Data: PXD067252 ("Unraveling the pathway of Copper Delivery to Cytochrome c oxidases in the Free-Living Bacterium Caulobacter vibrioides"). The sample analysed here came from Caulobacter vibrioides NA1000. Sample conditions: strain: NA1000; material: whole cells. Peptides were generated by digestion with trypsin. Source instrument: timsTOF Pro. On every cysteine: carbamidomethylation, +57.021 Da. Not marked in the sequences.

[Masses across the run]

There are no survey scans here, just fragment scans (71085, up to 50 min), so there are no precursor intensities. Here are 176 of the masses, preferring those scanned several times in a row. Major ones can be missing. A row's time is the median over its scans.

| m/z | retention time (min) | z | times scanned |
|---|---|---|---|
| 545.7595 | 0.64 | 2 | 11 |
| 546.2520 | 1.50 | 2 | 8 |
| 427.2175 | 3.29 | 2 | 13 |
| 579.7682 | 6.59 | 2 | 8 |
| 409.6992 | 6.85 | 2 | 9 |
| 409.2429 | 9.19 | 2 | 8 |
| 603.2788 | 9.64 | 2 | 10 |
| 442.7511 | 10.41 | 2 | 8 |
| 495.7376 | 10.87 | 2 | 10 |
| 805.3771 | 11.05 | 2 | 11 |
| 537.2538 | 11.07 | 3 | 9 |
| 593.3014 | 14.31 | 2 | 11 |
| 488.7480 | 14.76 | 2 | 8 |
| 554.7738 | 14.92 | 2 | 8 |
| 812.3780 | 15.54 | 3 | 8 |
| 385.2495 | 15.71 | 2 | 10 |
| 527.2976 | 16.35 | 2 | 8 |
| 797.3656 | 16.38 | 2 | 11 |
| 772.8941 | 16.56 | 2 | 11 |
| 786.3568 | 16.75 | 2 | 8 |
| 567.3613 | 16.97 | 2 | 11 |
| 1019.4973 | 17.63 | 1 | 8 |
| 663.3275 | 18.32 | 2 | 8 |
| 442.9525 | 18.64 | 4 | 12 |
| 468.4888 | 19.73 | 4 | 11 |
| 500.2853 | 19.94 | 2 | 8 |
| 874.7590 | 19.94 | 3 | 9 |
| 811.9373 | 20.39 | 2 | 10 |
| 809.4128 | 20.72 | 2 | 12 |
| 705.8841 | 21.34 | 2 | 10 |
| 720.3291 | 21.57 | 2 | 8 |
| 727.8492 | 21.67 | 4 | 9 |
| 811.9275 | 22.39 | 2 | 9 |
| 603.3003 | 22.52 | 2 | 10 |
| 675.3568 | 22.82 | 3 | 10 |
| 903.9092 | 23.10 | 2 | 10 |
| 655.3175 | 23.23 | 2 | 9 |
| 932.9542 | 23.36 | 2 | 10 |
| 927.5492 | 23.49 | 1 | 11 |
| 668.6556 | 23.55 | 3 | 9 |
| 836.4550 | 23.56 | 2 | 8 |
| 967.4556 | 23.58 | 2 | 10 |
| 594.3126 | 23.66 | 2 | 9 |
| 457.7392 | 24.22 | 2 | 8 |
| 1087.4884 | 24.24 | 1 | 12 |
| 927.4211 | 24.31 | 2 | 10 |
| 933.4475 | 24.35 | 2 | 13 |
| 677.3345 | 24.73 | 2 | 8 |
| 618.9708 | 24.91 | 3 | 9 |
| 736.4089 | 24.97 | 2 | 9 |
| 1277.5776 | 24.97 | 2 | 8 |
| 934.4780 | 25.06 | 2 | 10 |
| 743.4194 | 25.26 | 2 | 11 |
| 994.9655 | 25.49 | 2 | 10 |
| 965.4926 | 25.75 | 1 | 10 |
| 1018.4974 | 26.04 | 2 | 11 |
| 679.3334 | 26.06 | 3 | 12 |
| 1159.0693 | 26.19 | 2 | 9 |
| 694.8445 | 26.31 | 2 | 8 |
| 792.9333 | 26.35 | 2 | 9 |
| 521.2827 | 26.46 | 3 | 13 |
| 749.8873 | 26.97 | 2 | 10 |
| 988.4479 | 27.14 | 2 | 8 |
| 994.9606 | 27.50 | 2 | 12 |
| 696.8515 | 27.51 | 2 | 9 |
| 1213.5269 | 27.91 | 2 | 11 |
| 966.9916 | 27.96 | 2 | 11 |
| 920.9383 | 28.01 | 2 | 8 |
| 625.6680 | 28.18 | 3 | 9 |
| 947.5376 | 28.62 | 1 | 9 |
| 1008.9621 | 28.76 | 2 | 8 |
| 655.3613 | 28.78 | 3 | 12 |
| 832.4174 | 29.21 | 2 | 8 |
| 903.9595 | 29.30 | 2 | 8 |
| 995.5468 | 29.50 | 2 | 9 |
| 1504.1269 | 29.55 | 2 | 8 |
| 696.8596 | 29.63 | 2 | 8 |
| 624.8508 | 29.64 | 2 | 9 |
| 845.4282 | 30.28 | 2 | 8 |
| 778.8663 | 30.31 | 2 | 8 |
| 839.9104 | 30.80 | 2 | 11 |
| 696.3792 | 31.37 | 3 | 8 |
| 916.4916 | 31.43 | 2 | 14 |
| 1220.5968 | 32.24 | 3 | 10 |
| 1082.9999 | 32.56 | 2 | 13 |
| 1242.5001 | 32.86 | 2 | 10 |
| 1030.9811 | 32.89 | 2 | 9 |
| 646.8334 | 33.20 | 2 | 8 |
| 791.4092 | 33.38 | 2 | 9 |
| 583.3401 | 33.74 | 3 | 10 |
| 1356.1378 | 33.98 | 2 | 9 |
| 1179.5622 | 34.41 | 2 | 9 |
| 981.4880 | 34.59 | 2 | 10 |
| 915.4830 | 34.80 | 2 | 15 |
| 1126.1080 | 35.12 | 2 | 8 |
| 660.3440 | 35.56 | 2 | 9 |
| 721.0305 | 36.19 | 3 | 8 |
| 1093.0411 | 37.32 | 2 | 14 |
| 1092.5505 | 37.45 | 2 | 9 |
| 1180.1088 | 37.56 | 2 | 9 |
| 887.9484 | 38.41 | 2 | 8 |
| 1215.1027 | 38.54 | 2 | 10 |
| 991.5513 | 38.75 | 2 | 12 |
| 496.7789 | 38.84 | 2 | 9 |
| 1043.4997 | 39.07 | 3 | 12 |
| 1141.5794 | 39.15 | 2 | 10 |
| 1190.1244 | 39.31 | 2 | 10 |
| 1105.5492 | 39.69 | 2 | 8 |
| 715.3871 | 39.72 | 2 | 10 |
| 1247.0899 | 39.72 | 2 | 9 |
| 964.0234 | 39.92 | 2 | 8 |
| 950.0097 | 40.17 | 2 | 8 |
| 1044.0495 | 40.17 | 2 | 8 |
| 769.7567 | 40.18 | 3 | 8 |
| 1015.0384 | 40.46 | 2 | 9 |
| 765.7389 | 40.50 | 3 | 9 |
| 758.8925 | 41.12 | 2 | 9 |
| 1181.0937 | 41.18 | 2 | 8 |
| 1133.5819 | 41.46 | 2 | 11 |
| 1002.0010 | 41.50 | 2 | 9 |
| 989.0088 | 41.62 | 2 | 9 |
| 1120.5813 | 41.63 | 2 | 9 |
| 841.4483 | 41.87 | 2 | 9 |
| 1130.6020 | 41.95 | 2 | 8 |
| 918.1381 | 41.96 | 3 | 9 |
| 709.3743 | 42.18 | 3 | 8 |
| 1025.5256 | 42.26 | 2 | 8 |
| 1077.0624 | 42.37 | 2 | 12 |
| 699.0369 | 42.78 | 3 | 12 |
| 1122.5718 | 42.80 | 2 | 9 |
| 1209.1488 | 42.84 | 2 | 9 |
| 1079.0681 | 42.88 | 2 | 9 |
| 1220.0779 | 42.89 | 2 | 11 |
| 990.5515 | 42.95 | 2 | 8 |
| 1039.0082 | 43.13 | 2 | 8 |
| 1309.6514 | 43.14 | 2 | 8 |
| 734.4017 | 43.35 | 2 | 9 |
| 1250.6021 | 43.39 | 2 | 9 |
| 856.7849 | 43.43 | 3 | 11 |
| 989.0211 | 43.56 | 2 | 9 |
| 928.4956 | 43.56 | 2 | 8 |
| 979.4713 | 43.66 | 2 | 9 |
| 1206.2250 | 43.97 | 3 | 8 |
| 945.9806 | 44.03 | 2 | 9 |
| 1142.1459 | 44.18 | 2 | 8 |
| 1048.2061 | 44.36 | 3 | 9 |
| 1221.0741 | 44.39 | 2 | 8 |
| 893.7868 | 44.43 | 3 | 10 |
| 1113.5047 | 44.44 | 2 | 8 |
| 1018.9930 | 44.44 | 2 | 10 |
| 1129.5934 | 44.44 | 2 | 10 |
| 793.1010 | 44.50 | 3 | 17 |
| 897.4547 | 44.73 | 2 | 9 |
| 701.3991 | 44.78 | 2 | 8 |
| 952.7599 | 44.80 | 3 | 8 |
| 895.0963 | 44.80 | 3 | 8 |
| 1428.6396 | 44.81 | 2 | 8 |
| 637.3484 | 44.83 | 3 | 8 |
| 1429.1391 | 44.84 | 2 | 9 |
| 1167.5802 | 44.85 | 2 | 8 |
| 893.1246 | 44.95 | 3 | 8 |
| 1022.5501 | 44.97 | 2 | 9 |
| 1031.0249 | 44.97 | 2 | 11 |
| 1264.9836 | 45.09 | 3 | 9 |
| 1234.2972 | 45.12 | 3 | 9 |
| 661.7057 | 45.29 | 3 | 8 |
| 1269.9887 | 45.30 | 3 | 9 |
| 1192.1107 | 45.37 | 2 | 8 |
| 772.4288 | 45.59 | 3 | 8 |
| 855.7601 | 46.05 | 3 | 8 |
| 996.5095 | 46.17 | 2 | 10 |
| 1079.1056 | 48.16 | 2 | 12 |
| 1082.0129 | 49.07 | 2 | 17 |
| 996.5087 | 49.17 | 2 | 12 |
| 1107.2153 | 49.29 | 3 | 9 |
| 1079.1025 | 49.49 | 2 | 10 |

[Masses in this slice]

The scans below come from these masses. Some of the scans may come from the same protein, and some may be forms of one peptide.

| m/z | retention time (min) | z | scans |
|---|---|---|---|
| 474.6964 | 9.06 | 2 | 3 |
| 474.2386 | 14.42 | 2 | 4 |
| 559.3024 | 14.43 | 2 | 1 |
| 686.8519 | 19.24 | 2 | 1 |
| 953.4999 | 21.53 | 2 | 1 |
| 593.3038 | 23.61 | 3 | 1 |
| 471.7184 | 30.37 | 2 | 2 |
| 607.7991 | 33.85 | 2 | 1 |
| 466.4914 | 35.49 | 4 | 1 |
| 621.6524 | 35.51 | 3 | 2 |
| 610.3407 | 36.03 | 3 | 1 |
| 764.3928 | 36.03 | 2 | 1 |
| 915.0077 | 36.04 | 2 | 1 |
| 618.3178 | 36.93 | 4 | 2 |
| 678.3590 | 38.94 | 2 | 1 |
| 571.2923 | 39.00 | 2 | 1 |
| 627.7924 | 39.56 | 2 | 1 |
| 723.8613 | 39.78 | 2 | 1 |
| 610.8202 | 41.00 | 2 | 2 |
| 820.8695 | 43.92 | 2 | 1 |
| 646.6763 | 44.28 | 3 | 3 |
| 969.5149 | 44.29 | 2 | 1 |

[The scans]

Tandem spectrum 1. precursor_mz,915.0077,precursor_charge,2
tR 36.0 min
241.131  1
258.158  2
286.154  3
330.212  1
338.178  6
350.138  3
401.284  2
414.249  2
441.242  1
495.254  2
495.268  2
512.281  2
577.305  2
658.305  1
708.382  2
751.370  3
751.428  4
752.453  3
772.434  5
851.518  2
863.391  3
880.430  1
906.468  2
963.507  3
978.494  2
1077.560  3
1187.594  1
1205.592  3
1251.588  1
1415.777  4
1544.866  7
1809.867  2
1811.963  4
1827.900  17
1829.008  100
Labelled peaks: y2 +YR 338.178, y6 751.370, y8 +VQ 978.494, y9 +V 1077.560, y12 +PQL 1415.777, y12(2+) 708.382, y13(2+) +K 772.434, b2 +WV 286.154, b3 +K 414.249, b6 +PQL 752.453, b7 +V 851.518, a2 258.158, prec 1829.008
Call: WVKPQLVVQGQLDYR (confidence 0.90)

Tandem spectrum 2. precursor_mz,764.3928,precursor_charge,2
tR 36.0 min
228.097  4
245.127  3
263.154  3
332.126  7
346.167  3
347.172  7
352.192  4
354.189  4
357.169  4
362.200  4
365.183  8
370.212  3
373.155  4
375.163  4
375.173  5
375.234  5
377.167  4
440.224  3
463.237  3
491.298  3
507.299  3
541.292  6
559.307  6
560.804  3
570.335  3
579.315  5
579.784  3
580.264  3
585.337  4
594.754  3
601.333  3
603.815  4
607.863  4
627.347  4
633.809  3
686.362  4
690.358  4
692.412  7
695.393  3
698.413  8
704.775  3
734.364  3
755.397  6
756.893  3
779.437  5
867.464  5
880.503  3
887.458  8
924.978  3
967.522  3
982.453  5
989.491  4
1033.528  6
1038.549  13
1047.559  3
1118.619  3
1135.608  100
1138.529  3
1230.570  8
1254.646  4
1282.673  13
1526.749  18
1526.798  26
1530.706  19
Labelled peaks: y4 579.315, y5 +L 692.412, y6 +S 779.437, y7 +T 880.503, y9 +TG 1038.549, y10 +P 1135.608, y11 +F 1282.673, y10-18(2+) 559.307, b3-18 228.097, b4-18 375.163, prec-18(2+) 755.397
Call: ASSFPTGTSLQIYR (confidence 0.50); or ASSFPTGTSLQLYR (confidence 0.50)
Leucine and isoleucine cannot be told apart here.

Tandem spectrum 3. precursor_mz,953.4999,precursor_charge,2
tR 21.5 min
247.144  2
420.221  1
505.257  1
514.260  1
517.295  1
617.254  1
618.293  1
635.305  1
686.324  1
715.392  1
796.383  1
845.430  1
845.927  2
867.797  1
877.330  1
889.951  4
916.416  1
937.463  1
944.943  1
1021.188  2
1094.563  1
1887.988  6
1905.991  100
Labelled peaks: y5 505.257, y7 +PI 715.392, b6 635.305, b6-17 618.293, prec 1905.991
Call: KYSAANGIEEKPISAEAK (confidence 0.60); or other (confidence 0.40)

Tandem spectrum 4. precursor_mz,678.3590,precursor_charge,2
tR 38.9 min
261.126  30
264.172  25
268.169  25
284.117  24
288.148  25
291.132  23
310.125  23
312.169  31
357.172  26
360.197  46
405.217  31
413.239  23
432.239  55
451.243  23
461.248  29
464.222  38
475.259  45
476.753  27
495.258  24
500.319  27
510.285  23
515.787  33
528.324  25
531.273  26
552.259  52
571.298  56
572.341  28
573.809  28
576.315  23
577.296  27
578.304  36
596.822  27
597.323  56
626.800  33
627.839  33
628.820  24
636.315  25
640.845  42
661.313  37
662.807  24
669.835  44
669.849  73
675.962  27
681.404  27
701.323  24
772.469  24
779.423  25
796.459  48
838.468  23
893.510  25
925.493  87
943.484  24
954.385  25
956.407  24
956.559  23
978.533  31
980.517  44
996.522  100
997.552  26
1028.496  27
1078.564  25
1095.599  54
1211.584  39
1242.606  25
Labelled peaks: y6 552.259, y9 +FLI 925.493, y10 +A 996.522, y11 +V 1095.599, y12(2+) +P 596.822, b2 +YP 261.126, b3 +V 360.197, b5 +AF 578.304, b12(2+) 640.845, y11-17 1078.564, b9-18 980.517, prec-17(2+) 669.849, int. PVA 268.169, int. PVAFL 528.324
Call: YPVAFLIHGGPQG (confidence 0.99)

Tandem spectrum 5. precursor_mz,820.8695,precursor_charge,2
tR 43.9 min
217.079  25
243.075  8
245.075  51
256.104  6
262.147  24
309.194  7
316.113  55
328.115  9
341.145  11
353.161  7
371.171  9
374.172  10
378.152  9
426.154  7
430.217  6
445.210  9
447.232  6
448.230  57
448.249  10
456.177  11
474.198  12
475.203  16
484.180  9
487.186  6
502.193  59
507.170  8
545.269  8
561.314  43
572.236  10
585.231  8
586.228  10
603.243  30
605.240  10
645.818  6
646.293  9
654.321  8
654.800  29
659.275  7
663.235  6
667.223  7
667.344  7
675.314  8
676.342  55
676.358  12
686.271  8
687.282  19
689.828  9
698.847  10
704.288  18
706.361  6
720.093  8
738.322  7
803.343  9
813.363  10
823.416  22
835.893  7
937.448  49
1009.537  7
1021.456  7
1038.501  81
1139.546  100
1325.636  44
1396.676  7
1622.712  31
Labelled peaks: y2 +SR 262.147, y3 +W 448.230, y4 +I 561.314, y5 +D 676.342, y6 +F 823.416, y7 +N 937.448, y8 +T 1038.501, y9 +T 1139.546, y10 +W 1325.636, y11 +A 1396.676, y11(2+) 698.847, b2 +DE 245.075, b3 +A 316.113, b4 +W 502.193, b5 +T 603.243, b6 +T 704.288, y3-18 430.217, y8-17 1021.456, y10-18(2+) 654.321, y10-17(2+) 654.800, y11-18(2+) 689.828, b4-18 484.180, b5-18 585.231, b6-18 686.271, a2 217.079, a4 474.198
Call: DEAWTTNFDIWSR (confidence 0.99)

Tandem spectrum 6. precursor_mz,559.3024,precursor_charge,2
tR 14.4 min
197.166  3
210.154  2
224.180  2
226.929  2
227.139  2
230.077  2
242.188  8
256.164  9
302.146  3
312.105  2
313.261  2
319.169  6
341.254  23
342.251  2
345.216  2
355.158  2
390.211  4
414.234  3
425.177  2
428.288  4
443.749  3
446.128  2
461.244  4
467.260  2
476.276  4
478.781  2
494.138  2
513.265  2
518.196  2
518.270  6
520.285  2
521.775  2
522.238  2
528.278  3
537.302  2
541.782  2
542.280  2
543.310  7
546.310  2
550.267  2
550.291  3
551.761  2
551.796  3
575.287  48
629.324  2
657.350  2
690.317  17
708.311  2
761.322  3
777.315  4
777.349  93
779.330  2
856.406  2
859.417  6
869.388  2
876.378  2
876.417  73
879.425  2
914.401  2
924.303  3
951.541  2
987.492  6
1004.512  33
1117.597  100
Labelled peaks: y3 +SGR 319.169, y4 +A 390.211, y5 +A 461.244, y6 +G 518.270, y7 +G 575.287, y8 +D 690.317, y9 +S 777.349, y10 +V 876.417, y11 +K 1004.512, b2 +LK 242.188, b3 +V 341.254, b4 +S 428.288, b5 +D 543.310, b7 +GG 657.350, y3-17 302.146, y11-17 987.492, b2-18 224.180, a3 313.261, prec-18(2+) 550.291, prec 1117.597, int. DGG 230.077
Call: LKVSDGGAASGR (confidence 0.99)

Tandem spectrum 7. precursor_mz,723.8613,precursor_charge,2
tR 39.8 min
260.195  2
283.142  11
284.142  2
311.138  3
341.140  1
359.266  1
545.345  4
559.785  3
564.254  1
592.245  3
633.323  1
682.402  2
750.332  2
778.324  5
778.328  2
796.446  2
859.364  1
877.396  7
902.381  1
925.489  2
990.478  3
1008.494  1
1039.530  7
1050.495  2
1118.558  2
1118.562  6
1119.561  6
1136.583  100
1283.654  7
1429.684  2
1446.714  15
Labelled peaks: y2 +LK 260.195, y3 +V 359.266, y4 +W 545.345, y5 +H 682.402, y6 +N 796.446, y7 +E 925.489, y8 +N 1039.530, y9 +P 1136.583, y10 +F 1283.654, b2 +YF 311.138, b7 902.381, y9-18 1118.562, y9-17 1119.561, y9-18(2+) 559.785, y10-18(2+) 633.323, a2 283.142, prec 1446.714, int. PNENH 592.245, int. PNENHW 778.328
Call: YFPNENHWVLK (confidence 0.99)

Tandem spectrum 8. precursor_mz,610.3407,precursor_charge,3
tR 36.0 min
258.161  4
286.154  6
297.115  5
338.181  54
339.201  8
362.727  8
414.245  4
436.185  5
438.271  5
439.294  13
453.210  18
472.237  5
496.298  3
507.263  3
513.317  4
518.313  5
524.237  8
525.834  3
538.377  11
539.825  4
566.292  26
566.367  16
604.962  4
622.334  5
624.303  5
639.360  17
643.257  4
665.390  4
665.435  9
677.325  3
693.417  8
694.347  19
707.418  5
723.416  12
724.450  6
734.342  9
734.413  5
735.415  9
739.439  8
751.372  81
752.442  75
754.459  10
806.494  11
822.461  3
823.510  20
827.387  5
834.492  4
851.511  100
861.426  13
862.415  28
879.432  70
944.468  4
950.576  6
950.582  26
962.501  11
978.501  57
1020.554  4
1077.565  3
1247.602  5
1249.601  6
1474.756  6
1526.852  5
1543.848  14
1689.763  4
The same neutral mass as scan 1, at another charge and at about the same time. Recurring here: scan 1's b2, b3, b6, b7, y2, y6, y8 and y9.
Labelled peaks: y2 +YR 338.181, y3 +D 453.210, y4 +L 566.292, y5 +Q 694.347, y6 +G 751.372, y7 +Q 879.432, y8 +V 978.501, y9 +V 1077.565, y13 1543.848, b2 +WV 286.154, b3 +K 414.245, b5 +PQ 639.360, b6 +L 752.442, b7 +V 851.511, b8 +V 950.582, b9(2+) +Q 539.825, y3-17 436.185, y5-17 677.325, y6-17 734.342, y7-18 861.426, y7-17 862.415, y13-17 1526.852, b5-17 622.334, b6-17 735.415, b7-17 834.492, a2 258.161, a6 724.450, int. PQL 339.201, int. PQLV 438.271
Call: WVKPQLVVQGQLDYR (confidence 0.99)

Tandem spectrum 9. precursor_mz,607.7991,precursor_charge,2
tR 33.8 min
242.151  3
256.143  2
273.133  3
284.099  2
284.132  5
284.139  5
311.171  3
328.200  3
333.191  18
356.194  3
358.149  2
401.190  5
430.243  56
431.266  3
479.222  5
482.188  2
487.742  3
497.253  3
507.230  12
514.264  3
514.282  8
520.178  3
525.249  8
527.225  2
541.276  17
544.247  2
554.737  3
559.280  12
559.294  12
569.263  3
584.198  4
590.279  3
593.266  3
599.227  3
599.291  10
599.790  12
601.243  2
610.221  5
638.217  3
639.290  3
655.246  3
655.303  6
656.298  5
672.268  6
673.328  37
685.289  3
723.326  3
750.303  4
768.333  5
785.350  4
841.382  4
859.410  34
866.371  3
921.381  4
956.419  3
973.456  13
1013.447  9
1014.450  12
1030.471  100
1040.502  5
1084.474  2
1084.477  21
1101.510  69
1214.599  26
Labelled peaks: y2 +WK 333.191, y3 +P 430.243, y4 +E 559.294, y5 +N 673.328, y6 +W 859.410, y7 +N 973.456, y8 +G 1030.471, y9 +A 1101.510, b3 +IAG 242.151, b4 +N 356.194, b7 +WNE 785.350, y4-18 541.276, y5-17 656.298, y7-17 956.419, y8-17 1013.447, y8-17(2+) 507.230, y9-17 1084.477, b5-17 525.249, b6-17 639.290, b7-17 768.333, a4 328.200, prec-17(2+) 599.291, prec 1214.599, int. PW-28 256.143, int. PW 284.139, int. GNW 358.149, int. WNEP 527.225, prec-17(2+) isotope 599.790
Call: IAGNWNEPWK (confidence 0.99)

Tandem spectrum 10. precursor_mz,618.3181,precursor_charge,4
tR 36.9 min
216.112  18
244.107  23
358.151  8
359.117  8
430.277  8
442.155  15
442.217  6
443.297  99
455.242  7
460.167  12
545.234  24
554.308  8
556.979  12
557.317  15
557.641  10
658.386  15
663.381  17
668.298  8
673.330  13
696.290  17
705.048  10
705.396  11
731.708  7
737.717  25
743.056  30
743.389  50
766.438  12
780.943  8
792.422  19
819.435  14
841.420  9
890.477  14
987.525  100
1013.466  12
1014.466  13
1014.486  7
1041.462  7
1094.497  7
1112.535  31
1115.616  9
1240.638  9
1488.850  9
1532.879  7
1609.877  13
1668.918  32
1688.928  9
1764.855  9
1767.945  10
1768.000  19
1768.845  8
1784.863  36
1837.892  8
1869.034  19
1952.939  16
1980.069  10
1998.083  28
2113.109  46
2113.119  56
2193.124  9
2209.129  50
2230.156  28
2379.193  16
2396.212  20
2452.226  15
Labelled peaks: y4 443.297, y6 +FD 705.396, y7 +N 819.435, y8 +A 890.477, y9 +P 987.525, y10 +K 1115.616, y14(2+) 766.438, y15 +H 1668.918, y15(3+) 556.979, y16 +V 1768.000, y17 +T 1869.034, y18 +E 1998.083, y19 +D 2113.109, y19(3+) 705.048, y20(3+) +N 743.056, b2 +GW 244.107, b3 +N 358.151, b18(2+) 1014.486, y18-18 1980.069, y20-18 2209.129, y21-17 2396.212, a2 216.112, int. NDE 359.117, int. HGFL 455.242, int. NDET 460.167, int. PANFD 545.234, y15(3+) isotope 557.317, y20(3+) isotope 743.389
Call: GWNDETVHGFLVKPANFDPAKK (confidence 0.99)

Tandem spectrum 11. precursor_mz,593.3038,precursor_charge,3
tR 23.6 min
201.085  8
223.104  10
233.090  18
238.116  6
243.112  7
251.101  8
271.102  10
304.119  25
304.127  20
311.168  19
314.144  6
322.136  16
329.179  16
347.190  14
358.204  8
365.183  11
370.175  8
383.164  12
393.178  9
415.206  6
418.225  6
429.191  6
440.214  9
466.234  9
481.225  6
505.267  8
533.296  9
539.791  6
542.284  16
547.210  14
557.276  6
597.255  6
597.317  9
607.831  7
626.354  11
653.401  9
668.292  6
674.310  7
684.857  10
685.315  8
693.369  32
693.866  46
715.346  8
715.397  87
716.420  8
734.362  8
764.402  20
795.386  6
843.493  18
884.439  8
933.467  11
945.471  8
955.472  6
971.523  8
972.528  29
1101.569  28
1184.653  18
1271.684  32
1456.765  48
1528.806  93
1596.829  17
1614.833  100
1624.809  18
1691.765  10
Labelled peaks: y3 +EAK 347.190, y4 +A 418.225, y5 +S 505.267, y7 +PI 715.397, y7(2+) 358.204, y8 +K 843.493, y9 +E 972.528, y10 +E 1101.569, y11(2+) +I 607.831, y12 +G 1271.684, y13(2+) +N 693.369, y14 +A 1456.765, y15(2+) +A 764.402, y16 +S 1614.833, b2 +YS 251.101, b3 +A 322.136, b4 +A 393.178, y3-18 329.179, y10-18(2+) 542.284, y13-17(2+) 684.857, y16-18 1596.829, b2-18 233.090, b3-18 304.127, b6-17 547.210, a2 223.104, a4 365.183, int. AE 201.085, int. AANG 314.144, y13(2+) isotope 693.866
Call: YSAANGIEEKPISAEAK (confidence 0.99)

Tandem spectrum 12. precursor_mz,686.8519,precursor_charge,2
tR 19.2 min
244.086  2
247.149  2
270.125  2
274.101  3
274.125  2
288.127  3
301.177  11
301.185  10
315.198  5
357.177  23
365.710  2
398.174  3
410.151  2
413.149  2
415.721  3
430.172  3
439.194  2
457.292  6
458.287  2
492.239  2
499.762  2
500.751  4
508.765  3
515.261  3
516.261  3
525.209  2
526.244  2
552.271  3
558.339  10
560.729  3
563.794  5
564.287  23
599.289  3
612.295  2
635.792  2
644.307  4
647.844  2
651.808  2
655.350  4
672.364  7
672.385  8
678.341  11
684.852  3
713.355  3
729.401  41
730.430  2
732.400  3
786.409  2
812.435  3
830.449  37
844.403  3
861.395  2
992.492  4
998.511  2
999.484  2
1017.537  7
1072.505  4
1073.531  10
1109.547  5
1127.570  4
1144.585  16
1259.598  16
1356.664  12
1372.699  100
Labelled peaks: y3 +PGK 301.185, y4 +R 457.292, y5 +T 558.339, y6 +N 672.385, y7 +G 729.401, y8 +T 830.449, y8(2+) 415.721, y9(2+) +W 508.765, y10 +Q 1144.585, y11 +D 1259.598, b3 +LDQ 357.177, b5 +WT 644.307, b9 1072.505, y6-17 655.350, y8-18 812.435, y9-18 998.511, y9-17 999.484, y9-18(2+) 499.762, y10-17 1127.570, y10-18(2+) 563.794, y10-17(2+) 564.287, prec-17(2+) 678.341, prec 1372.699, int. DQW 430.172
Call: LDQWTGNTRPGK (confidence 0.99)

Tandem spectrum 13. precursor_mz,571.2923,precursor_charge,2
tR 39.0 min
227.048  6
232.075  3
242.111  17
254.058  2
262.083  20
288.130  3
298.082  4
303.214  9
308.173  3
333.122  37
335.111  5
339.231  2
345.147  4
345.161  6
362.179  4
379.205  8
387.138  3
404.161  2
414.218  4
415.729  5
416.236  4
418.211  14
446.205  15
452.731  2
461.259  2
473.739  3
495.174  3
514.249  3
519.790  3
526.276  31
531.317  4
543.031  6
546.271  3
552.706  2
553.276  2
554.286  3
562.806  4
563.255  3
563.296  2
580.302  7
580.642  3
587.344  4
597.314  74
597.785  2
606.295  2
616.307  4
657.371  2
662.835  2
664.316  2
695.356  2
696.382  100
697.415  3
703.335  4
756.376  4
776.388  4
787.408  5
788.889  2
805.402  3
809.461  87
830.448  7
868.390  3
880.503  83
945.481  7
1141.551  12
Labelled peaks: y3 +GFR 379.205, y4 +F 526.276, y5 +A 597.314, y6 +V 696.382, y7 +I 809.461, y8 +A 880.503, b2 +TC 262.083, b3 +A 333.122, b4 +I 446.205, b6 +VA 616.307, y3-17 362.179, a4 418.211, int. CA 232.075
Call: TCAIVAFGFR (confidence 0.99)

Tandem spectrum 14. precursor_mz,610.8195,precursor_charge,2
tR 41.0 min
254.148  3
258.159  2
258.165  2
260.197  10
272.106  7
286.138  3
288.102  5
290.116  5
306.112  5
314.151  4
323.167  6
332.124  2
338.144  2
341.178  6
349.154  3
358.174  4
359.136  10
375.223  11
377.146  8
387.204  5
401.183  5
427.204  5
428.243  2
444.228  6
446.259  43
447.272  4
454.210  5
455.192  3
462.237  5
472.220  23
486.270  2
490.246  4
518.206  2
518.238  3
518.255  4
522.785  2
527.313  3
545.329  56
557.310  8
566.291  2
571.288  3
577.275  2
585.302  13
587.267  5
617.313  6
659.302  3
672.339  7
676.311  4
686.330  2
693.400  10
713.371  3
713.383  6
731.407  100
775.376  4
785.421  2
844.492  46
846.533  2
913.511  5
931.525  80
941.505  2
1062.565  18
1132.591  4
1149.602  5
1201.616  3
Labelled peaks: y2 +LK 260.197, y3 +D 375.223, y4 +A 446.259, y5 +V 545.329, y6 +W 731.407, y7 +L 844.492, y8 +S 931.525, y9 +M 1062.565, y10 +S 1149.602, b3 +ASM 290.116, b4 +S 377.146, b6 +LW 676.311, b7 +V 775.376, y5-18 527.313, y8-18 913.511, y9-18(2+) 522.785, y10-18(2+) 566.291, b3-18 272.106, b4-18 359.136, b5-18 472.220, a4 349.154, int. VAD 286.138, int. SMS-18 288.102, int. SMS 306.112, int. SLW 387.204, int. SLWV 486.270, int. MSLW 518.238
Call: ASMSLWVADLK (confidence 0.99)

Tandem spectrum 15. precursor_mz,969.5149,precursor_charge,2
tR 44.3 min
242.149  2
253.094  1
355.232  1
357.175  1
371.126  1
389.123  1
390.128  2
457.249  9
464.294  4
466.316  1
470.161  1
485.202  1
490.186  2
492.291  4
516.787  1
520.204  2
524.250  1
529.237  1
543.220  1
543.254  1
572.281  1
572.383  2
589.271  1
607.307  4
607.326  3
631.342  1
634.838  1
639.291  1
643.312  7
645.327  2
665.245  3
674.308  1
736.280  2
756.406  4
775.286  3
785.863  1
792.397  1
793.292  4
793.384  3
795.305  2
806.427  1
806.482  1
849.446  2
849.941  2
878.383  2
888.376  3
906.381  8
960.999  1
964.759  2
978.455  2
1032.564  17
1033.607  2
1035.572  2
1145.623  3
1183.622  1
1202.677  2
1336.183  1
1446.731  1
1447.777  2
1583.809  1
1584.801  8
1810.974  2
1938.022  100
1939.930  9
Labelled peaks: y4 457.249, y6 +GE 643.312, y7 +I 756.406, y10 +LYL 1145.623, y12 +DW 1446.731, y13 +H 1583.809, y13(2+) 792.397, b3 +AAV 242.149, b4 +L 355.232, b5 +H 492.291, b6 +D 607.326, b7 +W 793.384, a5 464.294, prec-17(2+) 960.999, prec 1938.022
Call: AAVLHDWLYLIGEPGQR (confidence 0.99)
Probably co-isolated: GDDTFEAGIPESFNVLVK, charge 2, m/z 969.48; its peaks: b8 793.292, b9 906.381, y9 1032.564, y11 1202.677

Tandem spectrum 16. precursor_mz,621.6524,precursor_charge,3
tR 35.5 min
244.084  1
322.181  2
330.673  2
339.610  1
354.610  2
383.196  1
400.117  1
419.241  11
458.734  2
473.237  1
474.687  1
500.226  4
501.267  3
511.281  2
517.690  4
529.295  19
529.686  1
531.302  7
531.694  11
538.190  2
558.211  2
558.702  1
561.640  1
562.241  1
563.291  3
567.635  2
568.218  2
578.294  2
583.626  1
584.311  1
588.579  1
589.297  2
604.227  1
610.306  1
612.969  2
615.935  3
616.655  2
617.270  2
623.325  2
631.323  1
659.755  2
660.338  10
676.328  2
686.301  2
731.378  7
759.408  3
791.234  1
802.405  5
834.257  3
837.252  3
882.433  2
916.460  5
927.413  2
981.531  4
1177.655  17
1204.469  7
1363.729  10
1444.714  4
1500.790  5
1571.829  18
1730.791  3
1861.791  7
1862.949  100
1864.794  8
Labelled peaks: y3 +FRP 419.241, y5 +PD 631.323, y8 +PPR 981.531, y10 +PV 1177.655, y11 +W 1363.729, y12 +H 1500.790, y13 +A 1571.829, b4 500.226, b5 +W 686.301, b7 +PV 882.433, b12 1444.714, prec 1862.949, int. PPRPD 563.291
Call: YQAHWPVPPRPDFRP (confidence 0.99)

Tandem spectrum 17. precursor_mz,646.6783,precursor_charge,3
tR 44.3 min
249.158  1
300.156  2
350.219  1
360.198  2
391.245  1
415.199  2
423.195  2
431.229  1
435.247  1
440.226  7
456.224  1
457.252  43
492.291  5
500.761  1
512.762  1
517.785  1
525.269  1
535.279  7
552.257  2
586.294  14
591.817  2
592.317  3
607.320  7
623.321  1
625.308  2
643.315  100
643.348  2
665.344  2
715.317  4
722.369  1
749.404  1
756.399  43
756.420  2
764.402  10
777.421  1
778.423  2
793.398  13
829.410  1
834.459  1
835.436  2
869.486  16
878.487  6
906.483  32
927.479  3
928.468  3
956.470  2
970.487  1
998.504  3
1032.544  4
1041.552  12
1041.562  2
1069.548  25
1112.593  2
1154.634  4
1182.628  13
Same neutral mass as scan 15, in a different charge state and at about the same time. Recurring here: that scan's b5, b6, b7, y4, y6 and y7.
Labelled peaks: y3 +GQR 360.198, y4 +P 457.252, y5 +E 586.294, y6 +G 643.315, y7 +I 756.399, y8 +L 869.486, y8(2+) 435.247, y9 +Y 1032.544, b5 492.291, b6 +D 607.320, b7 +W 793.398, b8 +L 906.483, b9 +Y 1069.548, b9(2+) 535.279, b10 +L 1182.628, b10(2+) 591.817, y4-17 440.226, y6-18 625.308, a8 878.487, a9 1041.552, a10 1154.634, int. IGE 300.156, int. VLH 350.219, int. DWL 415.199, int. LHDW 552.257, b10(2+) isotope 592.317
Call: AAVLHDWLYLIGEPGQR (confidence 0.99)

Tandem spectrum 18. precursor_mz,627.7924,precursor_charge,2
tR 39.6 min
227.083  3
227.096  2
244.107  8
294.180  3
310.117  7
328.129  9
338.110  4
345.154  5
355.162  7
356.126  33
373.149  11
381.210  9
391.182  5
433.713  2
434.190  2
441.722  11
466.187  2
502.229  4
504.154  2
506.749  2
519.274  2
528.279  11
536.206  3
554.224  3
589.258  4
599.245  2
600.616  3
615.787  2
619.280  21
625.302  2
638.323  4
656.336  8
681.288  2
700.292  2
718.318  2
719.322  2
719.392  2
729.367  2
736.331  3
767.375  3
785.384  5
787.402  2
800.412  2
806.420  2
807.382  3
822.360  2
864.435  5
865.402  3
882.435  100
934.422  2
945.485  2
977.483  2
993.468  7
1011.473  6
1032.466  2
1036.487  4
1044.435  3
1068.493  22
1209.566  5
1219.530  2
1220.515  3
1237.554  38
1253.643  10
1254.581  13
Labelled peaks: y2 +FK 294.180, y3 +S 381.210, y4 +F 528.279, y5 +Q 656.336, y6 +E 785.384, y7 +P 882.435, y7(2+) 441.722, y8 +E 1011.473, y9 +G 1068.493, b2 +WG 244.107, b3 +E 373.149, b5 +PE 599.245, y5-18 638.323, y6-18 767.375, y7-17 865.402, y8-18 993.468, a3 345.154, prec-17(2+) 619.280, prec 1254.581, int. PEQ 355.162, int. PEQF 502.229, int. PEQFS 589.258, int. PEQFSF 736.331
Call: WGEPEQFSFK (confidence 0.99)

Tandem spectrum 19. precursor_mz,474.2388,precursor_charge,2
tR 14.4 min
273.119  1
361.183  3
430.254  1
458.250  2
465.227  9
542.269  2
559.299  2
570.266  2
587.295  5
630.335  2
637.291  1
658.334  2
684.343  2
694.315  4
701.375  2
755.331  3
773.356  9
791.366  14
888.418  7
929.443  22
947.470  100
Labelled peaks: y3 +ADR 361.183, y5 +FE 637.291, y6 +G 694.315, y7 +P 791.366, b4 458.250, b5 +E 587.295, b6 +A 658.334, b7 +D 773.356, y2-17 273.119, b5-17 570.266, a4 430.254, a5 559.299, a6 630.335, prec 947.470
Call: RPGFEADR (confidence 0.99)

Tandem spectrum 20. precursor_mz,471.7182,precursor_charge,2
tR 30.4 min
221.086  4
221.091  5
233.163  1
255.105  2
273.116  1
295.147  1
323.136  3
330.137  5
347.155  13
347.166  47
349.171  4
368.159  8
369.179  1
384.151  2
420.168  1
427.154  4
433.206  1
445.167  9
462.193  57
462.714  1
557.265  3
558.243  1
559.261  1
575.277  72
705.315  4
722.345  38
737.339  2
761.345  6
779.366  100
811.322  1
Labelled peaks: y3 +GDR 347.166, y4 +D 462.193, y5 +L 575.277, y6 +F 722.345, y7 +G 779.366, b2 +YG 221.091, b3 +F 368.159, y2-17 273.116, y3-17 330.137, y4-17 445.167, y5-18 557.265, y6-17 705.315, prec-18(2+) 462.714, int. GFLD 433.206
Call: YGFLDGDR (confidence 0.99)

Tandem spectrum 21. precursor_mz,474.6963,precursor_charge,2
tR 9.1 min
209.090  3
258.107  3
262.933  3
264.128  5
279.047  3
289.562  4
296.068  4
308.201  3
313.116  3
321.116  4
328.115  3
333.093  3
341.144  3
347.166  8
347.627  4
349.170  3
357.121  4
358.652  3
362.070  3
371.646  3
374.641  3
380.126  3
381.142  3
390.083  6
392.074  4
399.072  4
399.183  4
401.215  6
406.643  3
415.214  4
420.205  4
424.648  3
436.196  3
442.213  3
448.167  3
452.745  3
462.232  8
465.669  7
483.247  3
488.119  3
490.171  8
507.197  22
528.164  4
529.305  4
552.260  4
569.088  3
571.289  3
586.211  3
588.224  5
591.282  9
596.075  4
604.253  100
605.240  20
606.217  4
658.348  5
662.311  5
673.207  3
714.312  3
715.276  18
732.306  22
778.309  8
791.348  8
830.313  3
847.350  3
Labelled peaks: y3 +GDR 347.166, y4 +C 507.197, y5 +P 604.253, y6 +Q 732.306, y4-17 490.171, y6-17 715.276, y7-17 830.313, b3-17 328.115, int. DQP 341.144
Call: TDQPCGDR (confidence 0.99)

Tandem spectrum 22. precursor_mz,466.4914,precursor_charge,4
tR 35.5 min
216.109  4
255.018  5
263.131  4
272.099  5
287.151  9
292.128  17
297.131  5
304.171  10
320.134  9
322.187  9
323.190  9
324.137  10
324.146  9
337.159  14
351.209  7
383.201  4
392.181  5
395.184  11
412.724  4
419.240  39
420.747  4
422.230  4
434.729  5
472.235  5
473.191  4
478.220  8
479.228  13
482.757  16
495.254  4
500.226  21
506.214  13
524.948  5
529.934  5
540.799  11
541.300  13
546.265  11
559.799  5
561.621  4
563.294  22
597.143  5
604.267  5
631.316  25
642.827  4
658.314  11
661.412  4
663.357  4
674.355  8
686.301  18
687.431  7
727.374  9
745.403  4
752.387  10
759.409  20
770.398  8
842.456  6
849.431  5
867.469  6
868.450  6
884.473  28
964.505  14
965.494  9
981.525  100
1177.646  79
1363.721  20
Same neutral mass as scan 16, at another charge and at about the same time. Recurring here: that scan's b4, b5, y3, y5, y8, y10 and y11.
Labelled peaks: y3 +FRP 419.240, y5 +PD 631.316, y7 +PR 884.473, y8 +P 981.525, y9(2+) +V 540.799, y10 +P 1177.646, y11 +W 1363.721, b2 +YQ 292.128, b4 +AH 500.226, b5 +W 686.301, b6(2+) +P 392.181, y6-17 770.398, y8-17 964.505, y8-17(2+) 482.757, int. HW 324.146, int. QAH 337.159, int. AHW 395.184, int. PPRPD 563.294, y9(2+) isotope 541.300
Call: YQAHWPVPPRPDFRP (confidence 0.99)

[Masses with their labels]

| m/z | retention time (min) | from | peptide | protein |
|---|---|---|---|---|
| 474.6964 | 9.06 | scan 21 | TDQPCGDR | Alkaline phosphatase (A0A0H3C7W8) |
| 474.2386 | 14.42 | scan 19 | RPGFEADR | Acylamino-acid-releasing enzyme (A0A0H3C9P9) |
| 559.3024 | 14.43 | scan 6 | LKVSDGGAASGR | Acylamino-acid-releasing enzyme (A0A0H3C9P9) |
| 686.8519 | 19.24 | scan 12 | LDQWTGNTRPGK | Acylamino-acid-releasing enzyme (A0A0H3C9P9) |
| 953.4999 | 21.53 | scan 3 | KYSAANGIEEKPISAEAK (uncertain) | flbD, if the peptide is right |
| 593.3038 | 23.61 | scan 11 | YSAANGIEEKPISAEAK | flbD |
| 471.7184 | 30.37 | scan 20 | YGFLDGDR | Acylamino-acid-releasing enzyme (A0A0H3C9P9) |
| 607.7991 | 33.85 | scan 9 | IAGNWNEPWK | Acylamino-acid-releasing enzyme (A0A0H3C9P9) |
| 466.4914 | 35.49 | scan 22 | YQAHWPVPPRPDFRP | DUF1353 domain-containing protein (A0A0H3C5T5) |
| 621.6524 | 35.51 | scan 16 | YQAHWPVPPRPDFRP | DUF1353 domain-containing protein (A0A0H3C5T5) |
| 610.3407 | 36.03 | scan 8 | WVKPQLVVQGQLDYR | Acylamino-acid-releasing enzyme (A0A0H3C9P9) |
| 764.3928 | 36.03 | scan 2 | ASSFPTGTSLQIYR (I or L uncertain) | Alkaline phosphatase (A0A0H3C7W8) |
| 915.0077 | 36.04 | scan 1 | WVKPQLVVQGQLDYR | Acylamino-acid-releasing enzyme (A0A0H3C9P9) |
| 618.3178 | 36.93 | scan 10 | GWNDETVHGFLVKPANFDPAKK | Acylamino-acid-releasing enzyme (A0A0H3C9P9) |
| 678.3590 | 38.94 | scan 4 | YPVAFLIHGGPQG | Acylamino-acid-releasing enzyme (A0A0H3C9P9) |
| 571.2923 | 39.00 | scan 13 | TCAIVAFGFR | DUF1353 domain-containing protein (A0A0H3C5T5) |
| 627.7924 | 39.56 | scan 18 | WGEPEQFSFK | Acylamino-acid-releasing enzyme (A0A0H3C9P9) |
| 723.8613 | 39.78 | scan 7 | YFPNENHWVLK | Acylamino-acid-releasing enzyme (A0A0H3C9P9) |
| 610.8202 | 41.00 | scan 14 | ASMSLWVADLK | Acylamino-acid-releasing enzyme (A0A0H3C9P9) |
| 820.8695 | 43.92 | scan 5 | DEAWTTNFDIWSR | Acylamino-acid-releasing enzyme (A0A0H3C9P9) |
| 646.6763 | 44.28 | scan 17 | AAVLHDWLYLIGEPGQR | DUF1353 domain-containing protein (A0A0H3C5T5) |
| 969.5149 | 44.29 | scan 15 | AAVLHDWLYLIGEPGQR | DUF1353 domain-containing protein (A0A0H3C5T5) |

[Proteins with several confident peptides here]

- Scans 1, 4, 5, 6, 7, 8, 9, 10, 12, 14, 18, 19 and 20: 12 peptides of Acylamino-acid-releasing enzyme (CCNA_02065, A0A0H3C9P9). These scans cover residues 74-84, 92-103, 263-275, 313-320, 435-479, 543-550, 566-575, 626-640, 664-674 and 689-700 of its 700 residues.
- Scans 2 and 21: 2 peptides of Alkaline phosphatase (CCNA_01636, A0A0H3C7W8). These scans cover residues 292-305 and 325-332 of its 528 residues.
- Scans 13, 15, 16, 17 and 22: 3 peptides of DUF1353 domain-containing protein (CCNA_00582, A0A0H3C5T5). These scans cover residues 40-49, 89-105 and 171-185 of its 185 residues.